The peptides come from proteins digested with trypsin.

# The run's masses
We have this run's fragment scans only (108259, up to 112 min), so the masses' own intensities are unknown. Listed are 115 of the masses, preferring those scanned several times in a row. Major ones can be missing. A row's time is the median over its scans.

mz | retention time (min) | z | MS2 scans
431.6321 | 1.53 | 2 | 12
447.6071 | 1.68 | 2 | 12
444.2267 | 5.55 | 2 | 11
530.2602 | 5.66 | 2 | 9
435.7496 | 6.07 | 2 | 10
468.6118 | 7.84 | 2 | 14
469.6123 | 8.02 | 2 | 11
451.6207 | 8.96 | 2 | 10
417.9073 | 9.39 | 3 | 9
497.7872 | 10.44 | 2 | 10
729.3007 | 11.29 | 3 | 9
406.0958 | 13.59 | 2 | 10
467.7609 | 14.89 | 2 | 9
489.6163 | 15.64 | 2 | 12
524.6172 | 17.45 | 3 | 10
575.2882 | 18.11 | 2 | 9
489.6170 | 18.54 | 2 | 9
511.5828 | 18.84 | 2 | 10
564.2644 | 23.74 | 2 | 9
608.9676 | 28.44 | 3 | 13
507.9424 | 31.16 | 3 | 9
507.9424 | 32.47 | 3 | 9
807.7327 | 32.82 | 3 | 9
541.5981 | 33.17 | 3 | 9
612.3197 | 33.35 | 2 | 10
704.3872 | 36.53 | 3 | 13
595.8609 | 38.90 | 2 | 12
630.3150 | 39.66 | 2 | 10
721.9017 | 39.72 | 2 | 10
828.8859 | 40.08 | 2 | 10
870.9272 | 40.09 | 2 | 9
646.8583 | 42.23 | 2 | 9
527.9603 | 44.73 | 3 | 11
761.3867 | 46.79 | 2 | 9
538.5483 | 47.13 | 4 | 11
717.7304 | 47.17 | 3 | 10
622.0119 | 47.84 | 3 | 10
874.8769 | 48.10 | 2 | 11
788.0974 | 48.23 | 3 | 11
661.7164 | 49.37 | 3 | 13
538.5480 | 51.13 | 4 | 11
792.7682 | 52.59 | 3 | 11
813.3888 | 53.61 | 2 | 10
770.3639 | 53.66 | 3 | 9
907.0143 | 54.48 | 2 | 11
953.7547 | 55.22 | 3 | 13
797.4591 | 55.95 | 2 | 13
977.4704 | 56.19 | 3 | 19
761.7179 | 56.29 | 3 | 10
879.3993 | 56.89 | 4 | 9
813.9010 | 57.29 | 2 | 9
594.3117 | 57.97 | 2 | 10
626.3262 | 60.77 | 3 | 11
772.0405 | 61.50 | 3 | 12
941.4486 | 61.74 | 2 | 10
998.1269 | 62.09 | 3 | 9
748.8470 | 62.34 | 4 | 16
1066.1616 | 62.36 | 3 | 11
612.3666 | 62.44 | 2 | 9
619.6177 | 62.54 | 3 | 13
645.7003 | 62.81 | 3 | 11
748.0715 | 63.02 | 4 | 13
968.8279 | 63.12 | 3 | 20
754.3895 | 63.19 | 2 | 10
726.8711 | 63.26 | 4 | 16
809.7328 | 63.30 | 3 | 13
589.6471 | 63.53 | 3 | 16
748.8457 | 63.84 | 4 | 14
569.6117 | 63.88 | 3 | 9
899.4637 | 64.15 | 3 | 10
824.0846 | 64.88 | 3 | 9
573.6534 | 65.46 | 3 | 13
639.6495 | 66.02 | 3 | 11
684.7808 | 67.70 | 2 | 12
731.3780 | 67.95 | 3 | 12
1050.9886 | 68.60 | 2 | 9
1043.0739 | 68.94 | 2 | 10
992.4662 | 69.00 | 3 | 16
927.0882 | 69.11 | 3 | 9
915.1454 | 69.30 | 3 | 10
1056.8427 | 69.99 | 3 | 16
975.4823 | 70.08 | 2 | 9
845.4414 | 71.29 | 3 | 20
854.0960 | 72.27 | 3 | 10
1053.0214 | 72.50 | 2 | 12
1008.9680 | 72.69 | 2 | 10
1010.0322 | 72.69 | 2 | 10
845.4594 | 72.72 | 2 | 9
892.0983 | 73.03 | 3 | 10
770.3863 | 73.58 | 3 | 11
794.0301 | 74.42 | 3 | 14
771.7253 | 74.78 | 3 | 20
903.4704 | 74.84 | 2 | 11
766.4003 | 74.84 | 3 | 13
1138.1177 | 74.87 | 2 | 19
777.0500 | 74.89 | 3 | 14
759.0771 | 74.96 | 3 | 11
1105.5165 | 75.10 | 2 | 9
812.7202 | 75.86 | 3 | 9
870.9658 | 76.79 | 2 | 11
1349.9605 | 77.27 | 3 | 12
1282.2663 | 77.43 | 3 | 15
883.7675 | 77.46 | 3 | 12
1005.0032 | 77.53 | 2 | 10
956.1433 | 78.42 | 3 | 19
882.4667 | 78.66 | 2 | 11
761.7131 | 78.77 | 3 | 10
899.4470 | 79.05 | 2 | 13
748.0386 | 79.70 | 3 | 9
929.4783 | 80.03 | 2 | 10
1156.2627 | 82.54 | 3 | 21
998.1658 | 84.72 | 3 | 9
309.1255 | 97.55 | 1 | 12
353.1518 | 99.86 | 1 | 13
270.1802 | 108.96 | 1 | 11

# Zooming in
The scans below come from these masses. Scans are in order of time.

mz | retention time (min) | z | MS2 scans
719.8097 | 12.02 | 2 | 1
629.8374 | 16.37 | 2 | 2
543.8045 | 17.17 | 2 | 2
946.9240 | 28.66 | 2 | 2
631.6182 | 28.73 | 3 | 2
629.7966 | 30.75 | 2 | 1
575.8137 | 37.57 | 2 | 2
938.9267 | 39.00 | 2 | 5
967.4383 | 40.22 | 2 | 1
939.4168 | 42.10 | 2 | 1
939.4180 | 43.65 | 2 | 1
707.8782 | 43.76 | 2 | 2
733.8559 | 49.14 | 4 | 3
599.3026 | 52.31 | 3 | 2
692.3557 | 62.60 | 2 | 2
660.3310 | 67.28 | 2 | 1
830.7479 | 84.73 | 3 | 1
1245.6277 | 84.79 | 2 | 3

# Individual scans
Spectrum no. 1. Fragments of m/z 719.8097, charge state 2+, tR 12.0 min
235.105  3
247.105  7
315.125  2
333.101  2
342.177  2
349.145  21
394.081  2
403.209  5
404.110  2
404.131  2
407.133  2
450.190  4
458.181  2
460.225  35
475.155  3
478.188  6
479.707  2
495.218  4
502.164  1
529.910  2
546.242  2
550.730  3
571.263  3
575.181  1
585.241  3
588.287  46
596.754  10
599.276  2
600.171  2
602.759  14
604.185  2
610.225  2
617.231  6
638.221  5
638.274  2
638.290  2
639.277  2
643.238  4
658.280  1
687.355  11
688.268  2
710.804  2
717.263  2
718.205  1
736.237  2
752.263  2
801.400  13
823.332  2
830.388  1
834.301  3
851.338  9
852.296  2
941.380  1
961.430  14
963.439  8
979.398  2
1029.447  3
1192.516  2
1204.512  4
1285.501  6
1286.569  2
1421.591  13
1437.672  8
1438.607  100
Best match: YANEC(cam)NVQGRPM
ID confidence: 0.99
Not ruled out: none
Marked peaks: 1438.607 -> prec, 588.287 -> y5, 460.225 -> y4, 349.145 -> b3, 961.430 -> y8, 602.759 -> y10^2, 801.400 -> y7, 687.355 -> y6, 596.754 -> b10^2, 851.338 -> b7, 247.105 -> y2, 478.188 -> b4, 403.209 -> y3, 638.221 -> b5, 1204.512 -> y10, 834.301 -> b7-NH3, 475.155 -> internal ANEC(cam), 235.105 -> b2, 571.263 -> y5-NH3, 315.125 -> internal ANE, 710.804 -> prec-H2O^2, 1192.516 -> b10, 342.177 -> internal NVQ, 752.263 -> b6, 823.332 -> a7, 638.290 -> y11^2, 979.398 -> b8, 610.225 -> a5

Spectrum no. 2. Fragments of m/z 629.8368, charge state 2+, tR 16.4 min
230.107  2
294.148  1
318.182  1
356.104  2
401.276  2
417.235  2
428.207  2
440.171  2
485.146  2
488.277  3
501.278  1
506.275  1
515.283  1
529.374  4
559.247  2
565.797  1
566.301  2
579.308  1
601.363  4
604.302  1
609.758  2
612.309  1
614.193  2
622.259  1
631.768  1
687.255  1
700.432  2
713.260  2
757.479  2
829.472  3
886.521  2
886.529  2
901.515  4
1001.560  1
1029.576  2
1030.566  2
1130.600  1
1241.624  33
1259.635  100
Best match: TQQAEVIAVGGGK picked at isotope +1
ID confidence: 0.45
Not ruled out: TQQ(deam)AEVIAVGGGK [0.35]; TQ(deam)QAEVIAVGGGK [0.10]
The 1 Da shift has two readings: isotope or deamidation.
Marked peaks for the leading candidate: 601.363 -> y7, 829.472 -> y9, 488.277 -> y6, 700.432 -> y8, 506.275 -> y11-NH3^2

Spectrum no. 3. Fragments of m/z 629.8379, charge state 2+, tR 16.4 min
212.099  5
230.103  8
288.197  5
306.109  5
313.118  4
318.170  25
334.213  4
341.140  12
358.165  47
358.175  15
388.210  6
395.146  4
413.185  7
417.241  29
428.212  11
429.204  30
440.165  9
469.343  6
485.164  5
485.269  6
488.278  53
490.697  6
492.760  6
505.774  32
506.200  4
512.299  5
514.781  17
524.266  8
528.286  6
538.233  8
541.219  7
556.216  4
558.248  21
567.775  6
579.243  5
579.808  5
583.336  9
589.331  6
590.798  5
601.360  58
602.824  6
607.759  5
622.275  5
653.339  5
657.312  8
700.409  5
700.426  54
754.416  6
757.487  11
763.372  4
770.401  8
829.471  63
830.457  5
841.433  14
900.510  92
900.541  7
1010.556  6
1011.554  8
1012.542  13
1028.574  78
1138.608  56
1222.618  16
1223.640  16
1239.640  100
Best match: TQQAEVIAVGGGK picked at isotope +1
ID confidence: 0.99
Not ruled out: none
Marked peaks: 900.510 -> y10, 1028.574 -> y11, 829.471 -> y9, 601.360 -> y7, 1138.608 -> y12-H2O, 700.426 -> y8, 488.278 -> y6, 505.774 -> y11-H2O^2, 429.204 -> b4, 417.241 -> y5, 318.170 -> y4, 558.248 -> b5, 514.781 -> y11^2, 358.175 -> b3, 841.433 -> b8, 341.140 -> b3-NH3, 428.212 -> internal QAEV, 1011.554 -> y11-NH3, 657.312 -> b6, 770.401 -> b7, 541.219 -> b5-NH3, 1010.556 -> y11-H2O, 212.099 -> b2-H2O

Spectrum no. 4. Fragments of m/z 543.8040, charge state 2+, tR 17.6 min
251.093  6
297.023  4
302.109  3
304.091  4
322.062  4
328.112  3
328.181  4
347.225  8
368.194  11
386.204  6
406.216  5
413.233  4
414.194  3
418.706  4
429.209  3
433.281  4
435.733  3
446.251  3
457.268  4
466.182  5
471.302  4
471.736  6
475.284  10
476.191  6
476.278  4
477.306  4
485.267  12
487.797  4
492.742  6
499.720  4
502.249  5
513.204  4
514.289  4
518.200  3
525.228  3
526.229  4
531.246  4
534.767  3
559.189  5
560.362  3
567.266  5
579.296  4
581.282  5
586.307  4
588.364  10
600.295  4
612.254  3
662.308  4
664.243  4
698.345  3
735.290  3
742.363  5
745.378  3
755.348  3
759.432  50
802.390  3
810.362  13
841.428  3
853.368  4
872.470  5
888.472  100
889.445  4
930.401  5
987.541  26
Best match: VVEGNIQSLK
ID confidence: 0.99
Not ruled out: none
Marked peaks: 888.472 -> y8, 759.432 -> y7, 987.541 -> y9, 485.267 -> y9-H2O^2, 475.284 -> y4, 588.364 -> y5, 347.225 -> y3, 328.181 -> b3, 457.268 -> y4-H2O, 435.733 -> y8-H2O^2, 414.194 -> internal EGNI

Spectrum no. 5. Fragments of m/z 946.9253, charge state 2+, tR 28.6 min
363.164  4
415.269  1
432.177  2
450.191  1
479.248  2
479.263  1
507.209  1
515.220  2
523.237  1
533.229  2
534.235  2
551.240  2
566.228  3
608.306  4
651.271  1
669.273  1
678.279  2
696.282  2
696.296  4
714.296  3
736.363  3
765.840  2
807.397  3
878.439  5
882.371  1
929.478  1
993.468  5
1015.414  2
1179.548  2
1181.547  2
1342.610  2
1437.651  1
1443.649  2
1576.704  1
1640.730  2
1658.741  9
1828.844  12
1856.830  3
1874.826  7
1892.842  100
Best match: SFQSTYWDAAQEGM(ox)KK
ID confidence: 0.99
Not ruled out: none
Marked peaks: 1892.842 -> prec, 1658.741 -> y14, 993.468 -> y9, 878.439 -> y8, 363.164 -> b3, 696.296 -> b6-H2O, 608.306 -> y5, 736.363 -> y6, 807.397 -> y7, 714.296 -> b6, 765.840 -> y13^2, 1015.414 -> b8, 1443.649 -> y12, 533.229 -> b5-H2O, 551.240 -> b5, 1342.610 -> y11, 1640.730 -> y14-H2O, 1179.548 -> y10, 479.263 -> y4, 882.371 -> b7-H2O, 450.191 -> b4

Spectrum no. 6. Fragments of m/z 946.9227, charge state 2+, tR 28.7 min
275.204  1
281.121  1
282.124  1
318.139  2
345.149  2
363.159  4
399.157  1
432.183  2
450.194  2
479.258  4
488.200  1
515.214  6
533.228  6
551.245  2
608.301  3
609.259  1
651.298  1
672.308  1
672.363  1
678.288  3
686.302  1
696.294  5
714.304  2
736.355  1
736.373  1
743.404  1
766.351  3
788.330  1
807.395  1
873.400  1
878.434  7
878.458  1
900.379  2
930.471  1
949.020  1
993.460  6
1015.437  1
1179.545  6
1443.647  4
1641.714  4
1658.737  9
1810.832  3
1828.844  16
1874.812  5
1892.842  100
Same precursor as scan 5 and at about the same time. Recurring here: that scan's y5, y6, y7, y8, y9, y10, y12 and y14.
Best match: SFQSTYWDAAQEGM(ox)KK
ID confidence: 0.99
Not ruled out: none
Marked peaks: 1892.842 -> prec, 1658.737 -> y14, 878.434 -> y8, 533.228 -> b5-H2O, 1179.545 -> y10, 993.460 -> y9, 696.294 -> b6-H2O, 1641.714 -> y14-NH3, 363.159 -> b3, 1443.647 -> y12, 479.258 -> y4, 608.301 -> y5, 714.304 -> b6, 432.183 -> b4-H2O, 450.194 -> b4, 551.245 -> b5, 345.149 -> b3-H2O, 900.379 -> b7, 736.373 -> y6, 672.363 -> y6-CH4SO, 807.395 -> y7, 275.204 -> y2, 743.404 -> y7-CH4SO

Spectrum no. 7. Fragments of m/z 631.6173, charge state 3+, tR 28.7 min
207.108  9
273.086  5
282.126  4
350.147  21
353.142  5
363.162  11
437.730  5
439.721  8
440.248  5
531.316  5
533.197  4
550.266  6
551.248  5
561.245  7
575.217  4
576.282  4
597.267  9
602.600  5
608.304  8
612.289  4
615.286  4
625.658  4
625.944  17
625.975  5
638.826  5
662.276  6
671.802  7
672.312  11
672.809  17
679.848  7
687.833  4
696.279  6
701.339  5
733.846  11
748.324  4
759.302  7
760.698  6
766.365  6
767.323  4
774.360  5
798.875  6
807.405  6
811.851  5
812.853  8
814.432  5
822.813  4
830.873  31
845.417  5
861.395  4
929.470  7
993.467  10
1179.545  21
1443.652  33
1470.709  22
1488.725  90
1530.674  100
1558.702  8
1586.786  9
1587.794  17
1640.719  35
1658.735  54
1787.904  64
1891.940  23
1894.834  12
The same neutral mass as scan 6, at another charge and at about the same time. Recurring here: scan 6's b3, b5, y5, y7, y9, y10, y12 and y14.
Best match: SFQSTYWDAAQEGM(ox)KK
ID confidence: 0.99
Not ruled out: none
Marked peaks: 1530.674 -> y13, 1658.735 -> y14, 1640.719 -> y14-H2O, 1443.652 -> y12, 1179.545 -> y10, 625.944 -> prec-NH3^3, 363.162 -> b3, 993.467 -> y9, 608.304 -> y5, 439.721 -> y8^2, 671.802 -> y11^2, 929.470 -> y9-CH4SO, 807.405 -> y7, 814.432 -> y8-CH4SO, 551.248 -> b5

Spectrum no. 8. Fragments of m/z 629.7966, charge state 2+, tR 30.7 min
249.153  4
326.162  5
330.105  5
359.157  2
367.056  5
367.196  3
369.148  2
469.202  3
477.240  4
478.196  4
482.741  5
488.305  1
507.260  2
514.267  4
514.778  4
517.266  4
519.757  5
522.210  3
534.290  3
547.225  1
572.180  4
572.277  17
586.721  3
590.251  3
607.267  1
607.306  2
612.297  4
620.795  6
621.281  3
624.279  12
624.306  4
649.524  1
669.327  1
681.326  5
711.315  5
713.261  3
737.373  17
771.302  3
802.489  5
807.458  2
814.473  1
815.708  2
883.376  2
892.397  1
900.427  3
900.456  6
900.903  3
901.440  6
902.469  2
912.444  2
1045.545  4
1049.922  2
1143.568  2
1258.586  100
Best match: DDKYLEQYGK
ID confidence: 0.99
Not ruled out: none
Marked peaks: 1258.586 -> prec, 572.277 -> y9^2, 737.373 -> y6, 900.456 -> y7, 620.795 -> prec-H2O^2, 624.306 -> y5, 514.778 -> y8^2, 621.281 -> prec-NH3^2, 367.196 -> y3, 522.210 -> b4, 534.290 -> internal KYLE, 1143.568 -> y9, 359.157 -> b3, 607.267 -> y5-NH3, 892.397 -> b7

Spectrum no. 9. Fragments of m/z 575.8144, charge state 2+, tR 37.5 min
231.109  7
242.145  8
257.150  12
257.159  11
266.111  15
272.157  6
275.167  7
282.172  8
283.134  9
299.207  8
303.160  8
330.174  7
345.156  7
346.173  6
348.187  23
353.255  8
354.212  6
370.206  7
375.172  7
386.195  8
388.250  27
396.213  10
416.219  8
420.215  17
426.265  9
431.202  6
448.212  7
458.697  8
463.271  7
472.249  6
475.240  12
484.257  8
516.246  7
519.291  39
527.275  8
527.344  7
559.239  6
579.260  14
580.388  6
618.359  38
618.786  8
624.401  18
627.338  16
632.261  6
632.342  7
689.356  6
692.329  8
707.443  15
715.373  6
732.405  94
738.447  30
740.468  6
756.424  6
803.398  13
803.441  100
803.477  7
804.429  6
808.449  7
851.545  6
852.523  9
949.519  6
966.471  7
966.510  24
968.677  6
Best match: ALYANVMLQK
ID confidence: 0.99
Not ruled out: none
Marked peaks: 803.441 -> y7, 732.405 -> y6, 519.291 -> y4, 618.359 -> y5, 388.250 -> y3, 966.510 -> y8, 348.187 -> b3, 475.240 -> y8-NH3^2, 257.159 -> y2-H2O, 330.174 -> b3-H2O, 345.156 -> internal NVM, 632.342 -> b6, 275.167 -> y2, 448.212 -> internal YANV, 516.246 -> b5-NH3, 715.373 -> y6-NH3
Another precursor seems to contribute: AEVINPAIVPK, charge 2, m/z 575.84; its peaks: 527.275 -> b5, 624.401 -> y6, 738.447 -> y7, 808.449 -> b8

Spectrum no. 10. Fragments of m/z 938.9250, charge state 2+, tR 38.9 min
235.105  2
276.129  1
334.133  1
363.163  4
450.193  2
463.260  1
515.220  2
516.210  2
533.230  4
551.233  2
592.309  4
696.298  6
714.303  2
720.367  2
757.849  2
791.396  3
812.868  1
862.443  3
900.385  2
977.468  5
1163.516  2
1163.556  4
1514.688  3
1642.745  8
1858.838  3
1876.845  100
Against scan 7, the neutral mass is about 15.99 Da lighter. Shared peaks include that scan's b3. Shifted by that mass: scan 7's y5 to 592.309, y7 to 791.396, y9 to 977.468, y10 to 1163.556, y13 to 1514.688.
Best match: SFQSTYWDAAQEGMKK
ID confidence: 0.99
Not ruled out: none
Marked peaks: 1876.845 -> prec, 1642.745 -> y14, 696.298 -> b6-H2O, 977.468 -> y9, 533.230 -> b5-H2O, 1163.556 -> y10, 592.309 -> y5, 363.163 -> b3, 1514.688 -> y13, 862.443 -> y8, 791.396 -> y7, 714.303 -> b6, 720.367 -> y6, 450.193 -> b4, 900.385 -> b7, 757.849 -> y13^2, 235.105 -> b2, 812.868 -> y14-H2O^2

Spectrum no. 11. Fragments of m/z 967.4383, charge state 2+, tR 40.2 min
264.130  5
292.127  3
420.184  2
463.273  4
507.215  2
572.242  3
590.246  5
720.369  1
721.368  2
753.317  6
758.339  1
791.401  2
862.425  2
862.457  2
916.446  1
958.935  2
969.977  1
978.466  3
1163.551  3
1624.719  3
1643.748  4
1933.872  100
Relative to scan 10, the neutral mass is about 57.03 Da heavier. Shared peaks include that scan's y6, y7, y8 and y10. Shifted by that mass: that scan's b2 to 292.127, b3 to 420.184, b4 to 507.215.
Best match: (cam)-SFQSTYWDAAQEGMKK
ID confidence: 0.70
Not ruled out: none
Marked peaks: 1933.872 -> prec, 753.317 -> b6-H2O, 264.130 -> a2, 590.246 -> b5-H2O, 463.273 -> y4, 292.127 -> b2, 1163.551 -> y10, 1624.719 -> y14-H2O, 862.457 -> y8, 507.215 -> b4, 958.935 -> prec-NH3^2, 791.401 -> y7, 420.184 -> b3, 720.369 -> y6

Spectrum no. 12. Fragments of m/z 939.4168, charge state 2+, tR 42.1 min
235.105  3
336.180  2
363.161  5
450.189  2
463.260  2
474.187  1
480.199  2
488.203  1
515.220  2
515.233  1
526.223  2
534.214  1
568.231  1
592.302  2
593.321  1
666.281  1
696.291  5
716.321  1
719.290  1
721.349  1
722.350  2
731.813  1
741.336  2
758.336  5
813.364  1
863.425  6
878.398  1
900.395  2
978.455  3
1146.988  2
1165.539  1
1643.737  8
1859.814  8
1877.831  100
Relative to scan 10, this peptide measures about 0.98 Da heavier. The peaks in common include scan 10's b2, b3, b4, b7 and y5. Moved by the same mass, divided by the ion's charge: scan 10's y6 to 721.349, y8 to 863.425, y9 to 978.455, y13^2 to 758.336, y14 to 1643.737.
Best match: SFQSTYWDAAQ(deam)EGMKK
ID confidence: 0.90
Not ruled out: none
Marked peaks: 1877.831 -> prec, 1643.737 -> y14, 863.425 -> y8, 696.291 -> b6-H2O, 363.161 -> b3, 758.336 -> y13^2, 978.455 -> y9, 235.105 -> b2, 592.302 -> y5, 450.189 -> b4, 900.395 -> b7, 463.260 -> y4, 813.364 -> y14-H2O^2, 721.349 -> y6, 534.214 -> b5-NH3

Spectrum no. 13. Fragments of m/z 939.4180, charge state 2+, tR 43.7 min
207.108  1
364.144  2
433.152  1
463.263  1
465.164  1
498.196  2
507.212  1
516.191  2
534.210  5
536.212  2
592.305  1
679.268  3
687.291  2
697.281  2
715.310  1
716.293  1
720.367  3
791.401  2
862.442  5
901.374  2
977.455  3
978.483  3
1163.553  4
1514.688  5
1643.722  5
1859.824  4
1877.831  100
The same precursor as scan 12, but 2 min later. A modification may sit on another residue here, which would move the fragments between the two sites. The peaks in common include that scan's y4, y5 and y14.
Best match: SFQ(deam)STYWDAAQEGMKK
ID confidence: 0.99
Not ruled out: none
Marked peaks: 1877.831 -> prec, 1643.722 -> y14, 862.442 -> y8, 534.210 -> b5-H2O, 1514.688 -> y13, 1163.553 -> y10, 977.455 -> y9, 720.367 -> y6, 364.144 -> b3, 697.281 -> b6-H2O, 791.401 -> y7, 901.374 -> b7, 536.212 -> internal YWDA, 463.263 -> y4, 592.305 -> y5, 207.108 -> a2

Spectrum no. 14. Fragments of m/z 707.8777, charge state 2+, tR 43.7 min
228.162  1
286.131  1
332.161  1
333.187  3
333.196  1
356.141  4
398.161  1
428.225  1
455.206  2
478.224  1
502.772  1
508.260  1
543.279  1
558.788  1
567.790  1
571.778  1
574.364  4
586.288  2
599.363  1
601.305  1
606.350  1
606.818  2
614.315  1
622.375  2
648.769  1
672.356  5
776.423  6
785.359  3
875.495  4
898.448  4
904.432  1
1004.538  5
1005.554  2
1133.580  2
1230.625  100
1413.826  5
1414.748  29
Best match: ALPEEVSDKLWK
ID confidence: 0.99
Not ruled out: none
Marked peaks: 1230.625 -> y10, 1414.748 -> prec, 776.423 -> y6, 672.356 -> y11^2, 1004.538 -> y8, 356.141 -> internal PEE, 875.495 -> y7, 574.364 -> y4, 1133.580 -> y9, 606.818 -> y10-H2O^2, 333.196 -> y2, 502.772 -> y8^2, 558.788 -> y9-NH3^2

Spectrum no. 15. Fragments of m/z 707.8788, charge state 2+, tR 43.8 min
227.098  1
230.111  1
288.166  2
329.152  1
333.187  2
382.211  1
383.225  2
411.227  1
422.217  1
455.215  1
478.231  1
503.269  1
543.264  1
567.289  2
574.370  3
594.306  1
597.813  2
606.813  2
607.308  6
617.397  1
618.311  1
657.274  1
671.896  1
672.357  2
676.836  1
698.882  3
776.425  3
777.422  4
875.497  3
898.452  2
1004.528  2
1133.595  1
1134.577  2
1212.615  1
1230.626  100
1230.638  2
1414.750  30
The same precursor as scan 14 and at about the same time. The peaks in common include scan 14's y4, y6, y7, y8, y9, y10 and y11^2.
Best match: ALPEEVSDKLWK
ID confidence: 0.99
Not ruled out: none
Marked peaks: 1414.750 -> prec, 607.308 -> y10-NH3^2, 698.882 -> prec-H2O^2, 574.370 -> y4, 776.425 -> y6, 875.497 -> y7, 1004.528 -> y8, 1230.638 -> y10, 672.357 -> y11^2, 567.289 -> y9^2, 606.813 -> y10-H2O^2, 333.187 -> y2, 383.225 -> a4, 411.227 -> b4, 1133.595 -> y9, 1212.615 -> y10-H2O

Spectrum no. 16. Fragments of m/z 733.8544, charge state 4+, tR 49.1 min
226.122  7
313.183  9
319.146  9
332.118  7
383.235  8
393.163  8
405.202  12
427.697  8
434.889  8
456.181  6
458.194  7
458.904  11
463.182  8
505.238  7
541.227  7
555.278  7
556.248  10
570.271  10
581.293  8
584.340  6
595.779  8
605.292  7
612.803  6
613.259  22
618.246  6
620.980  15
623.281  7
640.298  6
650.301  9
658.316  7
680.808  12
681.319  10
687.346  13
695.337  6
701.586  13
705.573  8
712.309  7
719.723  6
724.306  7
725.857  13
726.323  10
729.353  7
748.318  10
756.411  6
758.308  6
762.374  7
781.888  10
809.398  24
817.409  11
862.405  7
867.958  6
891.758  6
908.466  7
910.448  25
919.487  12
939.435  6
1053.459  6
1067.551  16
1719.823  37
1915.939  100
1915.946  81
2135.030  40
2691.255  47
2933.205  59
Best match: IQYGTSFGYPVSAMGAHVSAVPNHQTGR
ID confidence: 0.90
Not ruled out: none
Marked peaks: 1915.946 -> y19, 2691.255 -> y26, 1719.823 -> y17, 809.398 -> y7, 687.346 -> y13^2, 405.202 -> y7^2, 650.301 -> b6, 434.889 -> y12^3, 729.353 -> prec-H2O^4, 908.466 -> y8

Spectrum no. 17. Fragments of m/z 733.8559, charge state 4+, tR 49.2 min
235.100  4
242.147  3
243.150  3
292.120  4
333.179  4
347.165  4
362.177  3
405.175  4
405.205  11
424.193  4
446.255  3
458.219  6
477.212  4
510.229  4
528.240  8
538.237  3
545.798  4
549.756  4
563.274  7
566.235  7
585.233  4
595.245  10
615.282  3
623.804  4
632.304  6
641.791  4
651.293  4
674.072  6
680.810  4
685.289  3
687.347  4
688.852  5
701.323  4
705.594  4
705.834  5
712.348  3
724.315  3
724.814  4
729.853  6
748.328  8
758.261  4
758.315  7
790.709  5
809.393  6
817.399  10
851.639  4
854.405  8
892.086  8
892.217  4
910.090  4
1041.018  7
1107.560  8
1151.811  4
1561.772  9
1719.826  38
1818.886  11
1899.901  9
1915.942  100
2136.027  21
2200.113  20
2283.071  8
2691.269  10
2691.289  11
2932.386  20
Same precursor as scan 16 and at about the same time. The peaks in common include that scan's y7, y7^2, y13^2, y17, y19 and y26.
Best match: IQYGTSFGYPVSAMGAHVSAVPNHQTGR
ID confidence: 0.90
Not ruled out: none
Marked peaks: 1915.942 -> y19, 1719.826 -> y17, 2136.027 -> y21, 2932.386 -> prec, 405.205 -> y7^2, 1818.886 -> y18, 2691.269 -> y26, 1561.772 -> y15, 854.405 -> b8, 2283.071 -> y22, 563.274 -> b5, 809.393 -> y7, 632.304 -> b6-H2O, 790.709 -> y23^3, 333.179 -> y3, 687.347 -> y13^2, 424.193 -> internal HQTG, 712.348 -> y6, 242.147 -> b2

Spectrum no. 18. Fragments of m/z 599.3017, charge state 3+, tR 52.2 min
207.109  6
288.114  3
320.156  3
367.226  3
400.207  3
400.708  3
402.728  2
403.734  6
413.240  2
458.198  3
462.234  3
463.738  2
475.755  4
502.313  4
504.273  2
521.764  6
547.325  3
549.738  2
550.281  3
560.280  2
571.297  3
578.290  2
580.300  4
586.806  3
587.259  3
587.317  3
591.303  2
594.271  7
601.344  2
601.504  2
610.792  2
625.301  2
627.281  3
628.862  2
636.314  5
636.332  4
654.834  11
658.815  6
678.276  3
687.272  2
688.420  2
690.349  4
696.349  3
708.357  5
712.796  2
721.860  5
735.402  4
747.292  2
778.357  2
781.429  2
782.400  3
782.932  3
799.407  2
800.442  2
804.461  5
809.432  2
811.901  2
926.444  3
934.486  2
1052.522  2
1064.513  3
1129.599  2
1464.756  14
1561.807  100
Best match: SFPGVHALDHVNFEVK
ID confidence: 0.99
Not ruled out: none
Marked peaks: 1561.807 -> y14, 1464.756 -> y13, 654.834 -> y11^2, 207.109 -> a2, 636.332 -> y5, 735.402 -> y6, 696.349 -> b7, 781.429 -> a8, 504.273 -> y4-H2O, 809.432 -> b8, 625.301 -> b6

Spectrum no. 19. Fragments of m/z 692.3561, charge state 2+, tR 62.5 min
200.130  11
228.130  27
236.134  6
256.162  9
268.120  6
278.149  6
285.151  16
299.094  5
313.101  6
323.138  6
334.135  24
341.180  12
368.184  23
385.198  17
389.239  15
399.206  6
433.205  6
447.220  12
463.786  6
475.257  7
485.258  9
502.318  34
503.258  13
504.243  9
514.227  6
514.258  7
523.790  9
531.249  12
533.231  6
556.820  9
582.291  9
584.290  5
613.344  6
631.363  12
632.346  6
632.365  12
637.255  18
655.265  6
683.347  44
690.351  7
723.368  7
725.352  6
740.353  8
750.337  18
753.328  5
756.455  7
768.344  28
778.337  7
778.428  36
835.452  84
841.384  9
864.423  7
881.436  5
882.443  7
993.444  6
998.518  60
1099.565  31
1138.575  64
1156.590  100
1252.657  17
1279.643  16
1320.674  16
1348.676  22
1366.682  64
Best match: NIGTYGFELLEK
ID confidence: 0.99
Not ruled out: none
Marked peaks: 1156.590 -> y10, 835.452 -> y7, 1138.575 -> y10-H2O, 998.518 -> y8, 683.347 -> prec-H2O^2, 778.428 -> y6, 502.318 -> y4, 1099.565 -> y9, 1252.657 -> y11-NH3, 285.151 -> b3, 389.239 -> y3, 631.363 -> y5, 531.249 -> b5-H2O, 447.220 -> internal GFEL, 485.258 -> internal ELLE, 613.344 -> y5-H2O

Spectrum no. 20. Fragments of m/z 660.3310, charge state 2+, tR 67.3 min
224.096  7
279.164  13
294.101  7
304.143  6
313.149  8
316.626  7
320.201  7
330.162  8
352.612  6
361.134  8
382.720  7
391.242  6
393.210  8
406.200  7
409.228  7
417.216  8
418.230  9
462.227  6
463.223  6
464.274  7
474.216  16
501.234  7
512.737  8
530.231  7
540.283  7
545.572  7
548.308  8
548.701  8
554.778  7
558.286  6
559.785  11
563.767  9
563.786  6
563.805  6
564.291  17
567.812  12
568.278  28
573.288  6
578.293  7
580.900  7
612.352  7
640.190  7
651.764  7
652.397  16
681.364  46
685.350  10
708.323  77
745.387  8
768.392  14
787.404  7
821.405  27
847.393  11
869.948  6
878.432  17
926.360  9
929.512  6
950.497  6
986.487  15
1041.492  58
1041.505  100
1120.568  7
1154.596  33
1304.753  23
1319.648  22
Best match: YGIPHISTGDIF
ID confidence: 0.99
Not ruled out: none
Marked peaks: 1041.505 -> b10, 681.364 -> b6, 1154.596 -> b11, 568.278 -> b5, 1319.648 -> prec, 986.487 -> y9, 768.392 -> b7, 279.164 -> y2, 361.134 -> internal STGD

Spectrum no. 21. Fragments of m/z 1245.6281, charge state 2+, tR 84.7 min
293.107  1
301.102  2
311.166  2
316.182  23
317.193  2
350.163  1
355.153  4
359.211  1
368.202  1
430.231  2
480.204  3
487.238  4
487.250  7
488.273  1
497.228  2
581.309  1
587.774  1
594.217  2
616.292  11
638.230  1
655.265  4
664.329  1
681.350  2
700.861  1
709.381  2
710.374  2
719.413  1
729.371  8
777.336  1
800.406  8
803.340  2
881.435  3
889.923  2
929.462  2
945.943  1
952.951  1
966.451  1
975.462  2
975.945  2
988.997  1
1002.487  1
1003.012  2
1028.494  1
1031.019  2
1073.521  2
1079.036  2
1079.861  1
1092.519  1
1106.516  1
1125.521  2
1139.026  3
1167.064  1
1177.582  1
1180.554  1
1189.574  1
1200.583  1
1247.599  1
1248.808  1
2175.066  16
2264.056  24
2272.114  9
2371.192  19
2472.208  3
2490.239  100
Best match: ILPEQQGDFEKLYEALEGNPVT
ID confidence: 0.90
Not ruled out: none
Marked peaks: 2490.239 -> prec, 2264.056 -> y20, 316.182 -> y3, 2371.192 -> b21, 2175.066 -> b19, 616.292 -> y6, 2272.114 -> b20, 729.371 -> y7, 800.406 -> y8, 487.250 -> y5, 655.265 -> internal PEQQGD, 881.435 -> b8, 929.462 -> y9, 709.381 -> b6, 430.231 -> y4, 1079.036 -> b19-H2O^2, 1031.019 -> b18^2, 1002.487 -> b17^2, 1028.494 -> b9, 1177.582 -> b21-NH3^2, 1092.519 -> y10, 1180.554 -> y21-NH3^2

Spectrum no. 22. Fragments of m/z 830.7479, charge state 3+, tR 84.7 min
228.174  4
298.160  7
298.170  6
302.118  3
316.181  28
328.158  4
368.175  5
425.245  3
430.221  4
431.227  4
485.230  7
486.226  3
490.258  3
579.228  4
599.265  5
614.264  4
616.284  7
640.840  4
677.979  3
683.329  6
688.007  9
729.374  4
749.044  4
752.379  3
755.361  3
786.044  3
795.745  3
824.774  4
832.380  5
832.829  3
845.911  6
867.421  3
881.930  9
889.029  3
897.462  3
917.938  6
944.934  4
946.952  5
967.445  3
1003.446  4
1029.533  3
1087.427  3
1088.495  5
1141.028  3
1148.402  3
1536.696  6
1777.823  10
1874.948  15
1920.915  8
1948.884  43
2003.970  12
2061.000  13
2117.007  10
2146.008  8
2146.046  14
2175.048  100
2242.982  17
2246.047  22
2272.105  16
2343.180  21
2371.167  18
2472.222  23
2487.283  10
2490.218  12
Same neutral mass as scan 21, at another charge and at about the same time. The peaks in common include scan 21's b19, b20, b21, y3, y4, y6 and y7.
Best match: ILPEQQGDFEKLYEALEGNPVT
ID confidence: 0.85
Not ruled out: none
Marked peaks: 2175.048 -> b19, 316.181 -> y3, 2246.047 -> y20-H2O, 2343.180 -> a21, 2371.167 -> b21, 2272.105 -> b20, 1874.948 -> b16, 2061.000 -> b18, 2490.218 -> prec, 2003.970 -> b17, 616.284 -> y6, 298.170 -> y3-H2O, 845.911 -> b14^2, 599.265 -> y6-NH3, 946.952 -> y17-NH3^2, 729.374 -> y7, 430.221 -> y4, 755.361 -> y20^3

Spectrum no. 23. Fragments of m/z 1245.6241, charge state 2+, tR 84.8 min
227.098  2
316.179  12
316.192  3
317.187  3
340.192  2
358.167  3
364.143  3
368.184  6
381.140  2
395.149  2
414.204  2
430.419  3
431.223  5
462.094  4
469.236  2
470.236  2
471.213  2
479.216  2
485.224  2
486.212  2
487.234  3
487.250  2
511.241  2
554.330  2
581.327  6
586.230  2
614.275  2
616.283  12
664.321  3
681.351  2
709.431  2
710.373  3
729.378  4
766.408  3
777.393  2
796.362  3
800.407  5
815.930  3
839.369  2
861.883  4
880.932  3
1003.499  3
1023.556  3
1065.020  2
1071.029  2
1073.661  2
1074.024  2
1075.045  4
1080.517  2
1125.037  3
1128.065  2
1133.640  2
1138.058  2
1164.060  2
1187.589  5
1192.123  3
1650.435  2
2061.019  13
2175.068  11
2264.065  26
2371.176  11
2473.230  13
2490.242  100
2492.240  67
The same precursor as scan 21 and at about the same time. Shared peaks include scan 21's b19, b21, y3, y5, y6, y7, y8 and y20.
Best match: ILPEQQGDFEKLYEALEGNPVT
ID confidence: 0.90
Not ruled out: none
Marked peaks: 2490.242 -> prec, 2264.065 -> y20, 2061.019 -> b18, 616.283 -> y6, 2371.176 -> b21, 2175.068 -> b19, 581.327 -> b5, 800.407 -> y8, 1187.589 -> y11-H2O, 729.378 -> y7, 766.408 -> b7, 316.192 -> y3, 487.250 -> y5, 469.236 -> y5-H2O

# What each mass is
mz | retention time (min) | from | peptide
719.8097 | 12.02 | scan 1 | YANEC(cam)NVQGRPM
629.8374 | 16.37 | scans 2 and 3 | TQQAEVIAVGGGK picked at isotope +1
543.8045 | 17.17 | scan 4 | VVEGNIQSLK
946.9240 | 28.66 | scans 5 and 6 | SFQSTYWDAAQEGM(ox)KK
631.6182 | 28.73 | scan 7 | SFQSTYWDAAQEGM(ox)KK
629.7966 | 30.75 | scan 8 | DDKYLEQYGK
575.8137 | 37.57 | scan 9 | ALYANVMLQK
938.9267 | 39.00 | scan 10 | SFQSTYWDAAQEGMKK
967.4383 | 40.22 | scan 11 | (cam)-SFQSTYWDAAQEGMKK (uncertain)
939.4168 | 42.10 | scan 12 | SFQSTYWDAAQ(deam)EGMKK
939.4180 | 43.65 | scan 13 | SFQ(deam)STYWDAAQEGMKK
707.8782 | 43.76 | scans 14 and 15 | ALPEEVSDKLWK
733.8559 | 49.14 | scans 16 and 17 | IQYGTSFGYPVSAMGAHVSAVPNHQTGR
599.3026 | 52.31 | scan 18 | SFPGVHALDHVNFEVK
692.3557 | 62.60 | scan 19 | NIGTYGFELLEK
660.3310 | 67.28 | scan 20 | YGIPHISTGDIF
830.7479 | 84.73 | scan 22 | ILPEQQGDFEKLYEALEGNPVT
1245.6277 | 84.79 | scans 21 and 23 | ILPEQQGDFEKLYEALEGNPVT